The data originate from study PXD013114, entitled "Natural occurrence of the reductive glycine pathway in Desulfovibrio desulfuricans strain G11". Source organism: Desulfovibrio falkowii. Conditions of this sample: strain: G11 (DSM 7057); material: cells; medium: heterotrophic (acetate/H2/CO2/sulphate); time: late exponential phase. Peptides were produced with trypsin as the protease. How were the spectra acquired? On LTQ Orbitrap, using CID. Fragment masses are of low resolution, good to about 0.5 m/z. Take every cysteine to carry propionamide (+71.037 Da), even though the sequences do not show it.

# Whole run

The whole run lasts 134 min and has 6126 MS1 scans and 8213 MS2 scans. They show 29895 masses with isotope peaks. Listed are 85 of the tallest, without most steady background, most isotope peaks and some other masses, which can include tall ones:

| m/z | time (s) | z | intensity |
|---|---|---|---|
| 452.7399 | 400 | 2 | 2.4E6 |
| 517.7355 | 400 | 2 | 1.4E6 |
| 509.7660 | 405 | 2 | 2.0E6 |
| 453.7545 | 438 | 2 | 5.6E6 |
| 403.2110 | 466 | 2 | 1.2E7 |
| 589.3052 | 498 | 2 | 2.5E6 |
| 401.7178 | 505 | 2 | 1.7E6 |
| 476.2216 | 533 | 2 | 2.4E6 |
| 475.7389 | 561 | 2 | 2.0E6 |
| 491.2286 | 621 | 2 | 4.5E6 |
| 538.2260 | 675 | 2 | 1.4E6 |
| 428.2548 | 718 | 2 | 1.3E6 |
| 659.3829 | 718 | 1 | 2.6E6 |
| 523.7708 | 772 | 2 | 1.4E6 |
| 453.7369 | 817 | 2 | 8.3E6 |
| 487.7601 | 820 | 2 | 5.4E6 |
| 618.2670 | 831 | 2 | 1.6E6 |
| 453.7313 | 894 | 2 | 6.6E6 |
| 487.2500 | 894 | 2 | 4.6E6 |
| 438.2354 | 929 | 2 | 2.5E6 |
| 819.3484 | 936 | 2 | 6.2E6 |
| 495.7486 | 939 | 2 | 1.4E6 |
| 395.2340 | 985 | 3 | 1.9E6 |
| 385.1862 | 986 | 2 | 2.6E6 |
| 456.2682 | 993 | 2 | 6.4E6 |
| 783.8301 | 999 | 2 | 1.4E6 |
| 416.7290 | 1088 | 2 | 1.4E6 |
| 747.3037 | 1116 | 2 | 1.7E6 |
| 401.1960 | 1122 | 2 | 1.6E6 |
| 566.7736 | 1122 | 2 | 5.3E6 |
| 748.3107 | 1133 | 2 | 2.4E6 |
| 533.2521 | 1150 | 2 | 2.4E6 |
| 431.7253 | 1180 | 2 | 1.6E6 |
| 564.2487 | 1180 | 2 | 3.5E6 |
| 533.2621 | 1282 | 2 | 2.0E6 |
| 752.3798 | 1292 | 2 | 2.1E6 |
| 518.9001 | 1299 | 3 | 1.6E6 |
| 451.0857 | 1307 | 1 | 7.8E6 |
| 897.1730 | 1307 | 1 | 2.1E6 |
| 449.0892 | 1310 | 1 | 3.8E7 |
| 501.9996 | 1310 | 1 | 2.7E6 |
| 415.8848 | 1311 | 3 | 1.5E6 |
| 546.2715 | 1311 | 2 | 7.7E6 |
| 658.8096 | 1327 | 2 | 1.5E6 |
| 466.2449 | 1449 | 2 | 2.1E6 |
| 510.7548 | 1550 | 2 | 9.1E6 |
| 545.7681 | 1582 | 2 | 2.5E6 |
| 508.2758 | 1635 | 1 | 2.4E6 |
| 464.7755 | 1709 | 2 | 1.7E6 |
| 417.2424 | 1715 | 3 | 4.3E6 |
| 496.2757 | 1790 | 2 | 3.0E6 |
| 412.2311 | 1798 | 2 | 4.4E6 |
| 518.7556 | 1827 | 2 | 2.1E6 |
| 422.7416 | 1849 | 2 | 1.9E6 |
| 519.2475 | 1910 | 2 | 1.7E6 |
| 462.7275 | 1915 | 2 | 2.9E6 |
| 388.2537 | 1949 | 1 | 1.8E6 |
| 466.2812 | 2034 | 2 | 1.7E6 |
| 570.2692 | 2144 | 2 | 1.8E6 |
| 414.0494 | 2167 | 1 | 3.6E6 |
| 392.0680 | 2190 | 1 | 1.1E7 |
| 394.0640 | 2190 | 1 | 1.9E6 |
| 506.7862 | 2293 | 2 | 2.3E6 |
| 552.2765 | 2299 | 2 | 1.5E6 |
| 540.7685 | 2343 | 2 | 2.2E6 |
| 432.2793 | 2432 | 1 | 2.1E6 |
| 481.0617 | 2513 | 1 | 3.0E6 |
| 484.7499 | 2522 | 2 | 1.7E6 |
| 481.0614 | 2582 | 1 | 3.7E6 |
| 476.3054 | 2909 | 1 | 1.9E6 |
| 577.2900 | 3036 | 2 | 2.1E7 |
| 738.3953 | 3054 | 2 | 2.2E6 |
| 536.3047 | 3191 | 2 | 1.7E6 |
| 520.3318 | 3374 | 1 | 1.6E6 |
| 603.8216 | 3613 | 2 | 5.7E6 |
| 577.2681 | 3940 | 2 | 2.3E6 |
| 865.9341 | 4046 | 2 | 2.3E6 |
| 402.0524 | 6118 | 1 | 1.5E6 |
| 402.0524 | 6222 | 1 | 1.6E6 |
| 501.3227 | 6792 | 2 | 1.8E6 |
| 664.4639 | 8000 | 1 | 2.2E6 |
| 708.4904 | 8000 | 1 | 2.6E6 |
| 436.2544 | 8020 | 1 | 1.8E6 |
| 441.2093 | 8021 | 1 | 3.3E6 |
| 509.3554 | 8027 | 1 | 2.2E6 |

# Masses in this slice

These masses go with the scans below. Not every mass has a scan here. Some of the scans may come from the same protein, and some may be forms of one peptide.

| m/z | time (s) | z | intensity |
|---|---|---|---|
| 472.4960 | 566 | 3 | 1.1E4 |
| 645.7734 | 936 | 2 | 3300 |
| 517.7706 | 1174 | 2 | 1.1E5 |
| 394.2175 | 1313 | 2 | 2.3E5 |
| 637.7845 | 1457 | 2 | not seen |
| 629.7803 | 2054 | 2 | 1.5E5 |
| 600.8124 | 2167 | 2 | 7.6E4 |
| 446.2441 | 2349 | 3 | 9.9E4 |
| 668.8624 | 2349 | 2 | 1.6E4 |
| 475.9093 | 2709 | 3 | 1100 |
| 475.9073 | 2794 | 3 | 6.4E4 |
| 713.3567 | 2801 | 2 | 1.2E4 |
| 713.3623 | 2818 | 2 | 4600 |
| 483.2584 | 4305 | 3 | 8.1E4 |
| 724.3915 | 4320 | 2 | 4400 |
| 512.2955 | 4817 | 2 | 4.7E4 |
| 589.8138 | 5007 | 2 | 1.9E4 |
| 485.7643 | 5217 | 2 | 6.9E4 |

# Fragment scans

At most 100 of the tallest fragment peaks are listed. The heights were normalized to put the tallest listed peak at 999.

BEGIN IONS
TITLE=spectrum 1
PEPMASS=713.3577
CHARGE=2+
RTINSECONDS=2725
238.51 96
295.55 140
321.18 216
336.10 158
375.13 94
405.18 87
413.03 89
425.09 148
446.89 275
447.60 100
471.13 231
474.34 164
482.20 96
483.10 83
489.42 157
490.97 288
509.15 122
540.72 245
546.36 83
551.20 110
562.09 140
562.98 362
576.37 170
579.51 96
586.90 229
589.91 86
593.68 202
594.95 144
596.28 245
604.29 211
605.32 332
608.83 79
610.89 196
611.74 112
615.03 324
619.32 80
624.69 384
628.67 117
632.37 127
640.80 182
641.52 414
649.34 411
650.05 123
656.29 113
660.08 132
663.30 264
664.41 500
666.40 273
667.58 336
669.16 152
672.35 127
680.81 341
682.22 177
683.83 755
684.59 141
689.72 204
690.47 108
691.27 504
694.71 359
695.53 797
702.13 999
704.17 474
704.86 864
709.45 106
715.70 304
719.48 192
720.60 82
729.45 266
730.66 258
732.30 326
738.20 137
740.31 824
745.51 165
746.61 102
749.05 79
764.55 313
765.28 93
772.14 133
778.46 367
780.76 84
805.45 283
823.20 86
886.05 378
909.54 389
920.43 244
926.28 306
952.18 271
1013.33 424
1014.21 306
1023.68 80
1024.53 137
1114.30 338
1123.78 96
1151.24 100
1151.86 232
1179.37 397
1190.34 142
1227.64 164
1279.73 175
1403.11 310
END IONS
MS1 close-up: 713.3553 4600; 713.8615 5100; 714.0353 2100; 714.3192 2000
Suggested sequence: TPLTSWHEAQGAK
Match probability: 0.99
From: aminomethyltransferase (gcvT, A0ABQ0E9A7)
Fragment ions:
* 413.03 = b4
* 474.34 = y5
* 482.20 = b5-H2O
* 704.17 = prec-H2O^2+
* 740.31 = y7
* 823.20 = b7
* 926.28 = y8
* 952.18 = b8
* 1013.33 = y9
* 1014.21 = y9 13C
* 1114.30 = y10
* 1151.24 = b10
* 1190.34 = b11-H2O
* 1227.64 = y11

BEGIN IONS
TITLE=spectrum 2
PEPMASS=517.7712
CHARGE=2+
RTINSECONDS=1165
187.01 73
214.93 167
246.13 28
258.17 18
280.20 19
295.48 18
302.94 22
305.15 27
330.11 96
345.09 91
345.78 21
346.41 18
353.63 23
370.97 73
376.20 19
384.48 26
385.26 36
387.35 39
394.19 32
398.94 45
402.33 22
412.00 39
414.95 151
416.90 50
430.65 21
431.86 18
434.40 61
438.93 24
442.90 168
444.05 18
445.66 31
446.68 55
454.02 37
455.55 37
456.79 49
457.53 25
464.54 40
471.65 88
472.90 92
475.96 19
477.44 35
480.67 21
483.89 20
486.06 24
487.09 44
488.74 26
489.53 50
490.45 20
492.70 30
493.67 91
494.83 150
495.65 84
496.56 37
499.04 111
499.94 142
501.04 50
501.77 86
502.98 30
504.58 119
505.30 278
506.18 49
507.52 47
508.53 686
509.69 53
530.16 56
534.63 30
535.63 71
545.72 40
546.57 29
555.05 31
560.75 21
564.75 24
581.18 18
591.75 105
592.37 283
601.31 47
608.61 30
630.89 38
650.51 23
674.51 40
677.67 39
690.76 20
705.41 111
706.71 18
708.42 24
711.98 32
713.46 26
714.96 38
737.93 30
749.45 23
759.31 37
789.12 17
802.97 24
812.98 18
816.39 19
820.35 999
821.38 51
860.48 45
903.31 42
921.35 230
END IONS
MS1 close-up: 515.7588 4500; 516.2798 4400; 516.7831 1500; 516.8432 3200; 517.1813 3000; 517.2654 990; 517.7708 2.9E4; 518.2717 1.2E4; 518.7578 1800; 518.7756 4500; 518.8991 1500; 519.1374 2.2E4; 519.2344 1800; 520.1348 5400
Suggested sequence: ITDISAETGK
Match probability: 0.99
From: aminomethyltransferase (gcvT, A0ABQ0E9A7)
Fragment ions:
* 214.93 = b2
* 305.15 = y3
* 330.11 = b3
* 505.30 = y5
* 506.18 = y5 13C
* 508.53 = prec-H2O^2+
* 530.16 = b5
* 592.37 = y6
* 601.31 = b6
* 705.41 = y7
* 820.35 = y8
* 821.38 = y8 13C
* 921.35 = y9

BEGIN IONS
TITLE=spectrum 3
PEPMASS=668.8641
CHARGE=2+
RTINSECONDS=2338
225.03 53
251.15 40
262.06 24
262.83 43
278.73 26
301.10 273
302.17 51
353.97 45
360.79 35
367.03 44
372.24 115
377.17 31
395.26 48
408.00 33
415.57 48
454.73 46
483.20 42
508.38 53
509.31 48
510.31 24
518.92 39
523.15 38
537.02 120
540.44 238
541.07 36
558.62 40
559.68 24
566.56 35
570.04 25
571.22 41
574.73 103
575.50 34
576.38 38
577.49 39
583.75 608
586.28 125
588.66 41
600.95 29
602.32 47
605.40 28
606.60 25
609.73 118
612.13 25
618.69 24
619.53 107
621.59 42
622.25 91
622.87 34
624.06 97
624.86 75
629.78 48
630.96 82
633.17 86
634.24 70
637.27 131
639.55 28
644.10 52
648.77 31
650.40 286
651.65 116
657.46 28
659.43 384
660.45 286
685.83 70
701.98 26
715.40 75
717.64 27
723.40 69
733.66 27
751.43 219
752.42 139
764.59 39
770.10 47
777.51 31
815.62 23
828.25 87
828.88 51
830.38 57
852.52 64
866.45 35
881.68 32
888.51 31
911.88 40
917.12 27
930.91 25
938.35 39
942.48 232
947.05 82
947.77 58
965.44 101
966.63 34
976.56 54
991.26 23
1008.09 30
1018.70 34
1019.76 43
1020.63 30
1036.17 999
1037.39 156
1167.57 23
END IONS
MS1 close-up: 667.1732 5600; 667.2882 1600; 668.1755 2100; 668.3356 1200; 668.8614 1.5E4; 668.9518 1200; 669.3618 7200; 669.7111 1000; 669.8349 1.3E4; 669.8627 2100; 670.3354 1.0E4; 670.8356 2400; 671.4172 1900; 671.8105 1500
Suggested sequence: AVSHNLETLAPGK
Match probability: 0.99
From: aminomethyltransferase (gcvT, A0ABQ0E9A7)
Fragment ions:
* 301.10 = y3
* 372.24 = y4
* 377.17 = b4-H2O
* 395.26 = b4
* 540.44 = y10^2+
* 574.73 = y11-H2O^2+
* 583.75 = y11^2+
* 586.28 = y6
* 622.25 = b6
* 633.17 = y12^2+
* 659.43 = prec-H2O^2+
* 715.40 = y7
* 751.43 = b7
* 752.42 = b7 13C
* 942.48 = y9
* 965.44 = b9
* 966.63 = b9 13C

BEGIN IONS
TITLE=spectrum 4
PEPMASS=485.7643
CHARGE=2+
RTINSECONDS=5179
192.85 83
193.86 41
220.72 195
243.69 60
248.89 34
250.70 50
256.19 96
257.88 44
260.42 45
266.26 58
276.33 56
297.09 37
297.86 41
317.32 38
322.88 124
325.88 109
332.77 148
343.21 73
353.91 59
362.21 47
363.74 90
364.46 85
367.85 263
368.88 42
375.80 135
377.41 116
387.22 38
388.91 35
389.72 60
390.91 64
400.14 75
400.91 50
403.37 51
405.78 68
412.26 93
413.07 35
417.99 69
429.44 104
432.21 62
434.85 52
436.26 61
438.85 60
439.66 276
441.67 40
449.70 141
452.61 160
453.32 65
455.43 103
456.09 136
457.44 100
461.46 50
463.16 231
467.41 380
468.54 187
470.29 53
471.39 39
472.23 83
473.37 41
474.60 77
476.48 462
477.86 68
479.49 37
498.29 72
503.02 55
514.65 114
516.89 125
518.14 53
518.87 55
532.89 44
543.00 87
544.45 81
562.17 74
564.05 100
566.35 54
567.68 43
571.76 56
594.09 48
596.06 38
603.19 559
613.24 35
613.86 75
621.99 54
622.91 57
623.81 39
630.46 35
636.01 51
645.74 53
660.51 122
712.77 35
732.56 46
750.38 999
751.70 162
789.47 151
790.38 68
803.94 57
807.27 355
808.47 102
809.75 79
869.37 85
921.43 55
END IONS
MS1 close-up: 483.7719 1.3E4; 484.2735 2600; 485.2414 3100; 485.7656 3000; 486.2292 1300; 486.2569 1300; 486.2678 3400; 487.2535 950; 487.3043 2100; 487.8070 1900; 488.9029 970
Suggested sequence: YGFLLTEK
Match probability: 0.95
From: aminomethyltransferase (gcvT, A0ABQ0E9A7)
Fragment ions:
* 192.85 = a2
* 220.72 = b2
* 367.85 = b3
* 368.88 = b3 13C
* 375.80 = y6^2+
* 463.16 = b4-H2O
* 476.48 = prec-H2O^2+
* 594.09 = b5
* 603.19 = y5
* 750.38 = y6
* 807.27 = y7

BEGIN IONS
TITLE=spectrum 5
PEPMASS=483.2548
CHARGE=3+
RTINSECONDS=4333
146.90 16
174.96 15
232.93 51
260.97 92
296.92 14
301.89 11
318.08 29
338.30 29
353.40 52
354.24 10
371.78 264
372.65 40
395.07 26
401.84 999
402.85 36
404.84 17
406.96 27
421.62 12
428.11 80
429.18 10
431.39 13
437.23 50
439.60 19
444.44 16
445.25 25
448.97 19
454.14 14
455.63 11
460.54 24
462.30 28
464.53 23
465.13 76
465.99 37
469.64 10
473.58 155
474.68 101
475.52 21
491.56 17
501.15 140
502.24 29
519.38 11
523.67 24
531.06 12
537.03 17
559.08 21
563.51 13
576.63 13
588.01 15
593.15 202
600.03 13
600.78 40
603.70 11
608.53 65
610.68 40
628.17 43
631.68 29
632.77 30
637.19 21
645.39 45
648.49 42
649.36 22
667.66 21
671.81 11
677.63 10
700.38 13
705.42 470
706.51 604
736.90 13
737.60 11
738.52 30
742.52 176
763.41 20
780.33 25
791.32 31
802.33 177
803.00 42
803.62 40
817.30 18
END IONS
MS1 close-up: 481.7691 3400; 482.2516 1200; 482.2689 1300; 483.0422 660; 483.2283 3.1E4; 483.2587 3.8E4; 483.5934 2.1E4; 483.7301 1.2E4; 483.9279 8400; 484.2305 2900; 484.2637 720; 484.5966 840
Suggested sequence: HGDVLALPGGEAVGR
Match probability: 0.90
From: aminomethyltransferase (gcvT, A0ABQ0E9A7)
Fragment ions:
* 371.78 = y8^2+
* 428.11 = y9^2+
* 593.15 = b6
* 645.39 = y7
* 706.51 = b7
* 742.52 = y8
* 803.62 = b8

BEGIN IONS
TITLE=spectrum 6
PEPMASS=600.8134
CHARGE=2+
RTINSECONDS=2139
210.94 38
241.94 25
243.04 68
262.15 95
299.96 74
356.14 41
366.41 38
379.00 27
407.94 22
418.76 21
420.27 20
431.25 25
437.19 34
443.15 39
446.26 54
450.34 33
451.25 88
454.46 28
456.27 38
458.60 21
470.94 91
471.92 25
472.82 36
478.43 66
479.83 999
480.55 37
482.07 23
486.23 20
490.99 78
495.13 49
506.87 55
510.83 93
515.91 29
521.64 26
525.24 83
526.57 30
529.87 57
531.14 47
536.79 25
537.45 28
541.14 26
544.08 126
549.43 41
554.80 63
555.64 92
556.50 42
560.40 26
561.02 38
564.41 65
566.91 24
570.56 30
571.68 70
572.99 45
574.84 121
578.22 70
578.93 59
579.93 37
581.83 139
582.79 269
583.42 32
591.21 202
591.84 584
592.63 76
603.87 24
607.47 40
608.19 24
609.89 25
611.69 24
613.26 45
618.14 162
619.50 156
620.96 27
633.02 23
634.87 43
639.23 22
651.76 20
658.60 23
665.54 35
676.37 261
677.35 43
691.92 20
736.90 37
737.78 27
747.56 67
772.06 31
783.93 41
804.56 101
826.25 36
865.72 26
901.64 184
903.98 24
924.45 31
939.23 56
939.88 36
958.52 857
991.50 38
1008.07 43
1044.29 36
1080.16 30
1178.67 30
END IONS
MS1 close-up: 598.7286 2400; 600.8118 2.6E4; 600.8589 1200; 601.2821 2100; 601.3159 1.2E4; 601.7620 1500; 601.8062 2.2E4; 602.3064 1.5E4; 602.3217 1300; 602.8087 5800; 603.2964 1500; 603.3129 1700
Suggested sequence: IEGPGATEALSR
Match probability: 0.99
From: aminomethyltransferase (gcvT, A0ABQ0E9A7)
Fragment ions:
* 243.04 = b2
* 262.15 = y2
* 446.26 = y4
* 451.25 = y9^2+
* 470.94 = y10-H2O^2+
* 479.83 = y10^2+
* 525.24 = b6
* 544.08 = y11^2+
* 591.84 = prec-H2O^2+
* 676.37 = y6
* 677.35 = y6 13C
* 804.56 = y8
* 826.25 = b9
* 901.64 = y9
* 958.52 = y10

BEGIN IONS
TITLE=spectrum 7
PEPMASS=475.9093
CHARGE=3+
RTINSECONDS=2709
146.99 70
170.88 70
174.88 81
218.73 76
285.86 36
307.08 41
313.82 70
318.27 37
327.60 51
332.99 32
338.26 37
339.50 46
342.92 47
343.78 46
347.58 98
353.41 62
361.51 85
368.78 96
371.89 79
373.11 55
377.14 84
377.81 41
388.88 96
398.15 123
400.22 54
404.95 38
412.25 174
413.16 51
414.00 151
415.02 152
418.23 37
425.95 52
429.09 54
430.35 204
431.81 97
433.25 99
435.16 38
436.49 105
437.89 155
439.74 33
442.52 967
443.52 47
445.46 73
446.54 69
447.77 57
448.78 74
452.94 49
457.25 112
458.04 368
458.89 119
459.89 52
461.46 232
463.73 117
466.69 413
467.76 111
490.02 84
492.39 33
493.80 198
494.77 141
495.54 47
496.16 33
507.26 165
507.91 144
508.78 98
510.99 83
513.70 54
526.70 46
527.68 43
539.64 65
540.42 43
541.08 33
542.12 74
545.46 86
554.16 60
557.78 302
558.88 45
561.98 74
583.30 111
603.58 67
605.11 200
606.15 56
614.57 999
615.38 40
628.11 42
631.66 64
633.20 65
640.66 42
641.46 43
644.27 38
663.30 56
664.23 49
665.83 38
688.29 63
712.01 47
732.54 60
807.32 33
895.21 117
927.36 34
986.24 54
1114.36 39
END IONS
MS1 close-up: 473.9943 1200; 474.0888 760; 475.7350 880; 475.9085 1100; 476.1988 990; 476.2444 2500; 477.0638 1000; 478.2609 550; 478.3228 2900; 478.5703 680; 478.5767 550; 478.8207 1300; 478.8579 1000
Suggested sequence: TPLTSWHEAQGAK
Match probability: 0.90
From: aminomethyltransferase (gcvT, A0ABQ0E9A7)
Fragment ions:
* 146.99 = y1
* 412.25 = b7^2+
* 442.52 = y12^3+
* 457.25 = y5-NH3
* 463.73 = y8^2+
* 507.26 = y9^2+
* 557.78 = y10^2+
* 605.11 = b11^2+
* 614.57 = y11^2+

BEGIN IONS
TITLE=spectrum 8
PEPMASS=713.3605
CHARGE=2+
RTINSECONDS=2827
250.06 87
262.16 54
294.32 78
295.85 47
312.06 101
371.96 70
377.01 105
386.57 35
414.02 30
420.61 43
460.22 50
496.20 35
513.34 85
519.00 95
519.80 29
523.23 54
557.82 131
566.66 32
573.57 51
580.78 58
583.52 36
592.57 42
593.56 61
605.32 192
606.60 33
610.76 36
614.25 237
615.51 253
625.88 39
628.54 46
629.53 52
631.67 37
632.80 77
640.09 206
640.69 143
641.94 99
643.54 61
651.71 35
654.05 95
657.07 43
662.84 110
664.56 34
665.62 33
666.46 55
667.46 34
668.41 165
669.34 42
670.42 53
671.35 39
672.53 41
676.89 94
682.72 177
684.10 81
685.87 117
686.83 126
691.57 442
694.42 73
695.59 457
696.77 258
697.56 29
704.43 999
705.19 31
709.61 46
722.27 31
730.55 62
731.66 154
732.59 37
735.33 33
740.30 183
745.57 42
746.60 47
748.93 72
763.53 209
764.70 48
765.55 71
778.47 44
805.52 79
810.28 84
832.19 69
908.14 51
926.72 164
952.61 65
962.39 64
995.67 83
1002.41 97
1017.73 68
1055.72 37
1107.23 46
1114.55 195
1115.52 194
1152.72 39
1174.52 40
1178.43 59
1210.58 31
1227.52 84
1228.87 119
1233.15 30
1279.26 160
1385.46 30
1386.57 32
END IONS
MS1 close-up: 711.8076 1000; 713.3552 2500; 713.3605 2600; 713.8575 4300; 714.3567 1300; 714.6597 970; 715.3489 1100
Same precursor as scan 1, but 2 min later. Recurring here: scan 1's y7, y10 and y11.
Suggested sequence: TPLTSWHEAQGAK
Match probability: 0.99
From: aminomethyltransferase (gcvT, A0ABQ0E9A7)
Fragment ions:
* 312.06 = b3
* 557.82 = y10^2+
* 614.25 = y11^2+
* 662.84 = y12^2+
* 668.41 = b6-H2O
* 669.34 = b6-H2O 13C
* 704.43 = prec-H2O^2+
* 722.27 = y7-H2O
* 740.30 = y7
* 1114.55 = y10
* 1210.58 = y11-NH3
* 1227.52 = y11

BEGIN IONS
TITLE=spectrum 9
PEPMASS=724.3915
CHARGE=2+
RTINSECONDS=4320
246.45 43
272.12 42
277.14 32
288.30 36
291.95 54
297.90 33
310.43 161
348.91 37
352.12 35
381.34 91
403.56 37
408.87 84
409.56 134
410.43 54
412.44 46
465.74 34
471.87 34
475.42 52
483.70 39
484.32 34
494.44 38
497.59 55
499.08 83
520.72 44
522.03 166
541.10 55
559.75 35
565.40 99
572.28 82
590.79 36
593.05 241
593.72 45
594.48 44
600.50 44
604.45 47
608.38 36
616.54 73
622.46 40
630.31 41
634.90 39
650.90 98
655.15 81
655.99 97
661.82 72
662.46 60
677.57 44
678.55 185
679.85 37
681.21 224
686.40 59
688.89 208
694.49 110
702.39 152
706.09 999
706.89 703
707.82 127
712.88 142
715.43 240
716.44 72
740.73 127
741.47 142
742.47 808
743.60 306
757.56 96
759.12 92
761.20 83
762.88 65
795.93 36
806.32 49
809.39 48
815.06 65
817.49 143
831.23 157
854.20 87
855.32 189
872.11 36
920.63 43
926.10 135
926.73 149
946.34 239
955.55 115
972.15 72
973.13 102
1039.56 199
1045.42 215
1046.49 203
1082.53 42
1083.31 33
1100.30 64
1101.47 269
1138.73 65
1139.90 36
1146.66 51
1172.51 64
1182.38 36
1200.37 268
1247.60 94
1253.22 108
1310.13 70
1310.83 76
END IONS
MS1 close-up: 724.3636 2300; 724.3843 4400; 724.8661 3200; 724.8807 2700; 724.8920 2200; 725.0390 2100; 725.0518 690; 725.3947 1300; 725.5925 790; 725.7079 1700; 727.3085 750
The same neutral mass as scan 5, at another charge and at about the same time. The peaks in common include that scan's b6, b7 and y8.
Suggested sequence: HGDVLALPGGEAVGR
Match probability: 0.90
From: aminomethyltransferase (gcvT, A0ABQ0E9A7)
Fragment ions:
* 291.95 = b3-H2O
* 408.87 = b4
* 522.03 = b5
* 593.05 = b6
* 655.99 = y14^2+
* 706.09 = b7
* 715.43 = prec-H2O^2+
* 742.47 = y8
* 743.60 = y8 13C
* 855.32 = y9
* 1039.56 = y11

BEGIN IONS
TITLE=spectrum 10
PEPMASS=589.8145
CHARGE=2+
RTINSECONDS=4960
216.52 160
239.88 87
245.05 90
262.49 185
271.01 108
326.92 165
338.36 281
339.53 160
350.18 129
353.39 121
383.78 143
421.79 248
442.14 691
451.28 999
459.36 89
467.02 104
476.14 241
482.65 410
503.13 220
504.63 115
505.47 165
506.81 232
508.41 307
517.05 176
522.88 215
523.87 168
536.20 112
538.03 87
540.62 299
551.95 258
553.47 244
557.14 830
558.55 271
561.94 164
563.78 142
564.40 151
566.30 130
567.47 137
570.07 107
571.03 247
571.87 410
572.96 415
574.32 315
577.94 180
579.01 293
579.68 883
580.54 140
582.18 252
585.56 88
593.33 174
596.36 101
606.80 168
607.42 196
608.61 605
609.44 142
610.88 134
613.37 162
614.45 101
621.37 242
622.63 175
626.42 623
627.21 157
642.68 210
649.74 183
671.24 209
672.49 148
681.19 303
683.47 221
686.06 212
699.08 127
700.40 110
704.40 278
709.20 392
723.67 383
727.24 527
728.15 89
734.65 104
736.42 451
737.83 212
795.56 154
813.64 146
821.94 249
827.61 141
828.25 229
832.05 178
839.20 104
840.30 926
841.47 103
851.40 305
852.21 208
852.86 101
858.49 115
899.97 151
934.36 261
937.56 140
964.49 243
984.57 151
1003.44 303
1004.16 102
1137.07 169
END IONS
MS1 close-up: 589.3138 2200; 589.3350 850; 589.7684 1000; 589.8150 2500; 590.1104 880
Suggested sequence: GGVLDDGIIYR selected as M+1
Match probability: 0.99
From: aminomethyltransferase (gcvT, A0ABQ0E9A7)
Fragment ions:
* 442.14 = b5
* 451.28 = y3
* 482.65 = y8^2+
* 557.14 = b6
* 564.40 = y4
* 621.37 = y5
* 709.20 = b8-H2O
* 727.24 = b8
* 728.15 = b8 13C
* 736.42 = y6
* 840.30 = b9
* 841.47 = b9 13C
* 851.40 = y7
* 852.21 = y7 13C
* 964.49 = y8
* 1003.44 = b10

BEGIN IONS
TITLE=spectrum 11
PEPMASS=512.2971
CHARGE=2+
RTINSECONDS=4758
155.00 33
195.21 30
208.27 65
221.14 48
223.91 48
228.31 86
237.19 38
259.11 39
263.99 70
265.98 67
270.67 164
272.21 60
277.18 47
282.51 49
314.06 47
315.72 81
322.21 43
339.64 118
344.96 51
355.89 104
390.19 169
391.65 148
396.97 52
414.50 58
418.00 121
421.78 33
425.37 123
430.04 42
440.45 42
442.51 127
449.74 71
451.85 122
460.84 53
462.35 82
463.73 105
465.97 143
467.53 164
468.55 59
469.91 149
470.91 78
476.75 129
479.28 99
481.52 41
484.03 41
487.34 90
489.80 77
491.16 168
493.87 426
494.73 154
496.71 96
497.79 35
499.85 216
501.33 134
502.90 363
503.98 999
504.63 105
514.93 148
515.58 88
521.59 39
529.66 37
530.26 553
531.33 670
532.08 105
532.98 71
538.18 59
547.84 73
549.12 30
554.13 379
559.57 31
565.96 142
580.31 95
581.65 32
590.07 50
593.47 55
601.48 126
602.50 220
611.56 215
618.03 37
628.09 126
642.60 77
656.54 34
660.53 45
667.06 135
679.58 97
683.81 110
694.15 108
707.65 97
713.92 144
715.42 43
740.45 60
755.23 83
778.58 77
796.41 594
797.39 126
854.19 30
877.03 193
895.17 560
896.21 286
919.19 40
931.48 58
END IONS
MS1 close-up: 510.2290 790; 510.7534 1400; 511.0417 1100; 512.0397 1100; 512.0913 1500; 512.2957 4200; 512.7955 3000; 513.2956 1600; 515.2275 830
Suggested sequence: KVEIPFYK
Match probability: 0.30
From: aminomethyltransferase (gcvT, A0ABQ0E9A7), if the peptide is right
Fragment ions:
* 469.91 = b4
* 502.90 = prec-H2O^2+
* 503.98 = prec-NH3^2+
* 549.12 = b5-H2O
* 554.13 = y4
* 667.06 = y5
* 796.41 = y6
* 797.39 = y6 13C
* 895.17 = y7
* 896.21 = y7 13C

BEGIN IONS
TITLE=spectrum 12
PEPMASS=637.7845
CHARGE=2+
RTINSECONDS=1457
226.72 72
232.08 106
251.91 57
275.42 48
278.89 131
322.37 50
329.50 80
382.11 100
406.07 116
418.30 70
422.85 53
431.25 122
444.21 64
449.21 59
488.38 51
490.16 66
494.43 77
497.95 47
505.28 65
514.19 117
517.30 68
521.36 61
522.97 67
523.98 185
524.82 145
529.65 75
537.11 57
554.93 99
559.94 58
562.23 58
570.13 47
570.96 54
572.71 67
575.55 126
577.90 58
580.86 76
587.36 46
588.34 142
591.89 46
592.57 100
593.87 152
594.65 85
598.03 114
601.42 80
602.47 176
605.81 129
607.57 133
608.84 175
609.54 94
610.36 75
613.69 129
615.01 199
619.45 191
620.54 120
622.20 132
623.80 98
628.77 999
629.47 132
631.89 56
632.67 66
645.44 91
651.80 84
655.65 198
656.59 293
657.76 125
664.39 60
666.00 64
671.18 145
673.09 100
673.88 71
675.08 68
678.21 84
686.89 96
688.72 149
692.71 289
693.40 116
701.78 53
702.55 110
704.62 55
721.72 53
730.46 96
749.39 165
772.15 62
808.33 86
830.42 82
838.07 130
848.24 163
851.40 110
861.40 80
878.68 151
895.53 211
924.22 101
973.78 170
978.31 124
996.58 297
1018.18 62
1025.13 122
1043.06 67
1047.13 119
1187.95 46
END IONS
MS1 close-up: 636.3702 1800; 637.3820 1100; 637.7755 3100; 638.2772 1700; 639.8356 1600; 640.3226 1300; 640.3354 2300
Suggested sequence: MM[Oxidation]TSQADYVGR
Match probability: 0.55
Close rivals: M[Oxidation]MTSQADYVGR, 0.35
From: aminomethyltransferase (gcvT, A0ABQ0E9A7)
Fragment ions, taking the likeliest candidate:
* 232.08 = y2
* 278.89 = b2
* 449.21 = b4-H2O
* 494.43 = y4
* 628.77 = prec-H2O^2+
* 808.33 = y7
* 895.53 = y8
* 996.58 = y9

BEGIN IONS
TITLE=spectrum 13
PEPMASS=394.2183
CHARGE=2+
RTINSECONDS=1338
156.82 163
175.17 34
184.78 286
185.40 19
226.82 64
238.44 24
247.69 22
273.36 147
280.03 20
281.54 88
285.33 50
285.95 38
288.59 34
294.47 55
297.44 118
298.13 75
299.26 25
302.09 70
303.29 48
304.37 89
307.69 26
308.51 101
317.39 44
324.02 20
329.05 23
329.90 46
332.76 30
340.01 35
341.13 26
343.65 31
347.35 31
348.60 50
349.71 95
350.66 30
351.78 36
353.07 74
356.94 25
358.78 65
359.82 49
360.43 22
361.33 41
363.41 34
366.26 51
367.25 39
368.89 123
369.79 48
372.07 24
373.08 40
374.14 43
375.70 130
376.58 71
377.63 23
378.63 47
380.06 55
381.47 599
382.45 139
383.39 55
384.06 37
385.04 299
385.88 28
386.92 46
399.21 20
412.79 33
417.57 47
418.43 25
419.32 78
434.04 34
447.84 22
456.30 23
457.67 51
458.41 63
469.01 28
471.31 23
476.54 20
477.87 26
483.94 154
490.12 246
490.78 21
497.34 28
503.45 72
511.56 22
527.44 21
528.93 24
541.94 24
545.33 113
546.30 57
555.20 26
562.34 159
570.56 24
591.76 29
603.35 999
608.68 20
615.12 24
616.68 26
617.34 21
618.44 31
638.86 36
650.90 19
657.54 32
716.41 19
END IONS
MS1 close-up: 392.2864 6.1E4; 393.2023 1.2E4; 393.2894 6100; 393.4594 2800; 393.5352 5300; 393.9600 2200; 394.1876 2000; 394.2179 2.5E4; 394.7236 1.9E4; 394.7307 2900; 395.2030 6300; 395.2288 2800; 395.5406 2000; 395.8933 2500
Suggested sequence: ALLADER
Match probability: 0.80
From: aminomethyltransferase (gcvT, A0ABQ0E9A7), if the peptide is right
Fragment ions:
* 175.17 = y1
* 298.13 = b3
* 349.71 = y6-H2O^2+
* 385.04 = prec-H2O^2+
* 490.12 = y4
* 603.35 = y5

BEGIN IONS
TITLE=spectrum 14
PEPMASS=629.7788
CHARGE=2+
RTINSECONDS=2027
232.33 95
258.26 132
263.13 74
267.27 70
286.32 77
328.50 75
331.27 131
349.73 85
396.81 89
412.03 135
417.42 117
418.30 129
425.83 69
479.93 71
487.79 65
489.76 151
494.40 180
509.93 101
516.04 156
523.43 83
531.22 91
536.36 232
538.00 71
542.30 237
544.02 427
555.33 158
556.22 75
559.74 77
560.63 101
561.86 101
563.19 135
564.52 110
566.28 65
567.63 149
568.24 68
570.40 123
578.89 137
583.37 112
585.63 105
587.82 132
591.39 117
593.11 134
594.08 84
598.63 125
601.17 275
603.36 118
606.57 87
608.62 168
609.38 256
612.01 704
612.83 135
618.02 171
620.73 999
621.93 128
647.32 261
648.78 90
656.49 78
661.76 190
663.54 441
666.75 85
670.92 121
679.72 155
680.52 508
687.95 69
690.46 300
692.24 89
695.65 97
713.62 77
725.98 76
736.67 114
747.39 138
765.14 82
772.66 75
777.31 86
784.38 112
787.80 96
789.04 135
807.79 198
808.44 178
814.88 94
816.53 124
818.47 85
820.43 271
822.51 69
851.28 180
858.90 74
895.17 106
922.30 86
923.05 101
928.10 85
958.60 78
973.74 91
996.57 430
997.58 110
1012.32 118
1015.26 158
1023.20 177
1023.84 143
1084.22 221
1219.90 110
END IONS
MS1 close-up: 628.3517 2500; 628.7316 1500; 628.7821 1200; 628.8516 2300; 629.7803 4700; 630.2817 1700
Suggested sequence: MMTSQADYVGR
Match probability: 0.99
From: aminomethyltransferase (gcvT, A0ABQ0E9A7)
Fragment ions:
* 232.33 = y2
* 263.13 = b2
* 331.27 = y3
* 494.40 = y4
* 564.52 = y10^2+
* 591.39 = y5-H2O
* 609.38 = y5
* 620.73 = prec-H2O^2+
* 680.52 = y6
* 747.39 = b7-H2O
* 808.44 = y7
* 996.57 = y9
* 997.58 = y9 13C

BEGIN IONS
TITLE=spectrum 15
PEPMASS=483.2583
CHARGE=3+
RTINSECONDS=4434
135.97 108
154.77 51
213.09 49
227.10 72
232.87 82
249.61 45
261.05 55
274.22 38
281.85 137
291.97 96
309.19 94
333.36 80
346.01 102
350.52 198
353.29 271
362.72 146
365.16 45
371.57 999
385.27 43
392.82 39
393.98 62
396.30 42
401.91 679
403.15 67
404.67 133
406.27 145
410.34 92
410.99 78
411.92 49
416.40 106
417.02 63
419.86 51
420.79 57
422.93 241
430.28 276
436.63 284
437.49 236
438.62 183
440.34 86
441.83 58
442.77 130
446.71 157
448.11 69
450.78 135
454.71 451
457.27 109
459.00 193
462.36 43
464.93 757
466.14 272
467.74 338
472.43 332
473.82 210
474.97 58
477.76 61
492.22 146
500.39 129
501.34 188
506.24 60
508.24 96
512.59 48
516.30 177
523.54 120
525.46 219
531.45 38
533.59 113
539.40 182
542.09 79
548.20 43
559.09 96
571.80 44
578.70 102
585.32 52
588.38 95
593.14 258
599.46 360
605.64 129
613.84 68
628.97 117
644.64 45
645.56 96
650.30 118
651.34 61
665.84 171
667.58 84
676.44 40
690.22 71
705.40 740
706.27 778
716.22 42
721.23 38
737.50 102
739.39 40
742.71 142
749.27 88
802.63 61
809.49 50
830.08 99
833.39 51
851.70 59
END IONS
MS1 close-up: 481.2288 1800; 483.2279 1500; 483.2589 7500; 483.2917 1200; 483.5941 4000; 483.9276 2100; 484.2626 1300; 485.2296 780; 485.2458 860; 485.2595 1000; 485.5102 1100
Same precursor as scan 5, but 2 min later. Shared peaks include scan 5's b6, b7 and y8^2+.
Suggested sequence: HGDVLALPGGEAVGR
Match probability: 0.85
From: aminomethyltransferase (gcvT, A0ABQ0E9A7)
Fragment ions:
* 291.97 = b3-H2O
* 371.57 = y8^2+
* 401.91 = y4 or b8^2+
* 559.09 = b12^2+
* 588.38 = y6
* 593.14 = b6
* 706.27 = b7

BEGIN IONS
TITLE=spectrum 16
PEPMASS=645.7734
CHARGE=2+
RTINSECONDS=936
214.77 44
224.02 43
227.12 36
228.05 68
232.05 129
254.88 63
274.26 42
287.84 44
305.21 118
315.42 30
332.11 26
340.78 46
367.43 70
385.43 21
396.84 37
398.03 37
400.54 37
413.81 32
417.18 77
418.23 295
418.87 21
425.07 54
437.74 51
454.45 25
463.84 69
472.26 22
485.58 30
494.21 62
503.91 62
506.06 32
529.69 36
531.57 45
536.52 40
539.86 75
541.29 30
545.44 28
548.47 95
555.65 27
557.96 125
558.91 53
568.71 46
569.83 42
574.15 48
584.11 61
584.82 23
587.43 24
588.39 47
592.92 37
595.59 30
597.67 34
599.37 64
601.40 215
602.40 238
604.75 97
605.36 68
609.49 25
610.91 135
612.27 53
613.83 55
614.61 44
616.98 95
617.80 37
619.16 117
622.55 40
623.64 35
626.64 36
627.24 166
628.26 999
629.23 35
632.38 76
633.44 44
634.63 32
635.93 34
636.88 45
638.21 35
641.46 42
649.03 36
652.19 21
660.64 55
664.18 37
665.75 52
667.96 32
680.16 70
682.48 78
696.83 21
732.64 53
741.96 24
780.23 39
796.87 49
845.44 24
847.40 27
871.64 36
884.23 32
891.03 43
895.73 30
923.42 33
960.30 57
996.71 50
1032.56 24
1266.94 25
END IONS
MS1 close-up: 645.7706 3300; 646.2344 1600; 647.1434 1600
Relative to scan 14, the neutral mass is about 31.99 Da heavier. Recurring here: scan 14's y2, y4 and y6.
Suggested sequence: M[Oxidation]M[Oxidation]TSQADYVGR
Match probability: 0.90
From: aminomethyltransferase (gcvT, A0ABQ0E9A7)
Fragment ions:
* 232.05 = y2
* 305.21 = y5^2+
* 494.21 = y4
* 610.91 = b5
* 664.18 = b6-H2O
* 680.16 = y6
* 780.23 = b7-NH3
* 960.30 = b8

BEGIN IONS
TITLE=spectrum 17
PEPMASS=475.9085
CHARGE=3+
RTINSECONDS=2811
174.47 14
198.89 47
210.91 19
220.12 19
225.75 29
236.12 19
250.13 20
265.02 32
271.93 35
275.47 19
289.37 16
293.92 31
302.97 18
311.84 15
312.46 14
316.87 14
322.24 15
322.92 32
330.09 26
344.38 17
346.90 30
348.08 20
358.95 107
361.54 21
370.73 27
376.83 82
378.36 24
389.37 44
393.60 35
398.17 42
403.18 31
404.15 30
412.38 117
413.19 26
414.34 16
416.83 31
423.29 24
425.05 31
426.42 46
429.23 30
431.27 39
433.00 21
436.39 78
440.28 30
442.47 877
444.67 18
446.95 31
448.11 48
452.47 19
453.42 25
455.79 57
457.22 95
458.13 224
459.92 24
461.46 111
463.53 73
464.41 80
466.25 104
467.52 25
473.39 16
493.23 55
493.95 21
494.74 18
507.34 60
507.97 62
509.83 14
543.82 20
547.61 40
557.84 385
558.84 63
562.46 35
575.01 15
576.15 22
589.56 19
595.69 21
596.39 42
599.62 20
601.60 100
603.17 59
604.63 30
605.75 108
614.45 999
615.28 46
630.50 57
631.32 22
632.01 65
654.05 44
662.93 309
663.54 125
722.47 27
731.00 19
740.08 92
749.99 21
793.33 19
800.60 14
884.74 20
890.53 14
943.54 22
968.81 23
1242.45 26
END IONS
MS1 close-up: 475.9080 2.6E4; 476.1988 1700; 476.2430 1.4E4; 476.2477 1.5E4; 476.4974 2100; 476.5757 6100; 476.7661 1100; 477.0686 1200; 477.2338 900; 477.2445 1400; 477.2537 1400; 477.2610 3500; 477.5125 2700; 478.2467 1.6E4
The same precursor as scan 7, but 2 min later. Shared peaks include scan 7's b7^2+, y9^2+, y10^2+, y11^2+ and y12^3+.
Suggested sequence: TPLTSWHEAQGAK
Match probability: 0.99
From: aminomethyltransferase (gcvT, A0ABQ0E9A7)
Fragment ions:
* 370.73 = y7^2+
* 412.38 = b7^2+
* 442.47 = y12^3+
* 457.22 = y5-NH3
* 507.34 = y9^2+
* 557.84 = y10^2+
* 603.17 = y6
* 605.75 = y11-NH3^2+ or y11-H2O^2+
* 614.45 = y11^2+
* 662.93 = y12^2+
* 740.08 = y7

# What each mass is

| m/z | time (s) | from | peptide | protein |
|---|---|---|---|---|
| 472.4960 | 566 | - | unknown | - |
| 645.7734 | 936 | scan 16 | M[Oxidation]M[Oxidation]TSQADYVGR | gcvT |
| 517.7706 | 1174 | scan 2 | ITDISAETGK | gcvT |
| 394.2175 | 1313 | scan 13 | ALLADER (uncertain) | gcvT, if the peptide is right |
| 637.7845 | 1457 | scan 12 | MM[Oxidation]TSQADYVGR (site uncertain) | gcvT |
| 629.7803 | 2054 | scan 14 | MMTSQADYVGR | gcvT |
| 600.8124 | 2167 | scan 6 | IEGPGATEALSR | gcvT |
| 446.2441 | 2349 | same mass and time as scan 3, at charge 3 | AVSHNLETLAPGK | gcvT |
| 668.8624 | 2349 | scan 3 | AVSHNLETLAPGK | gcvT |
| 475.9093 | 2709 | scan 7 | TPLTSWHEAQGAK | gcvT |
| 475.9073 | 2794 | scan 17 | TPLTSWHEAQGAK | gcvT |
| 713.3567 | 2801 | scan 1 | TPLTSWHEAQGAK | gcvT |
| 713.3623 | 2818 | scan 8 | TPLTSWHEAQGAK | gcvT |
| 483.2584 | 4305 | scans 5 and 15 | HGDVLALPGGEAVGR | gcvT |
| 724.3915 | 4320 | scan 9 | HGDVLALPGGEAVGR | gcvT |
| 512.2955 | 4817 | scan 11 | KVEIPFYK (only a guess) | gcvT, if the peptide is right |
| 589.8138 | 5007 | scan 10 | GGVLDDGIIYR selected as M+1 | gcvT |
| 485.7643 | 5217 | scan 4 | YGFLLTEK | gcvT |

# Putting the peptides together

- Scans 1, 2, 3, 4, 5, 6, 7, 8, 9, 10, 12, 14, 15, 16 and 17: 8 peptides of aminomethyltransferase (gcvT, A0ABQ0E9A7). These scans cover residues 6-18, 58-82, 85-103, 135-144, 255-265 and 288-302 of its 360 residues. Scans 11 and 13 may belong here too.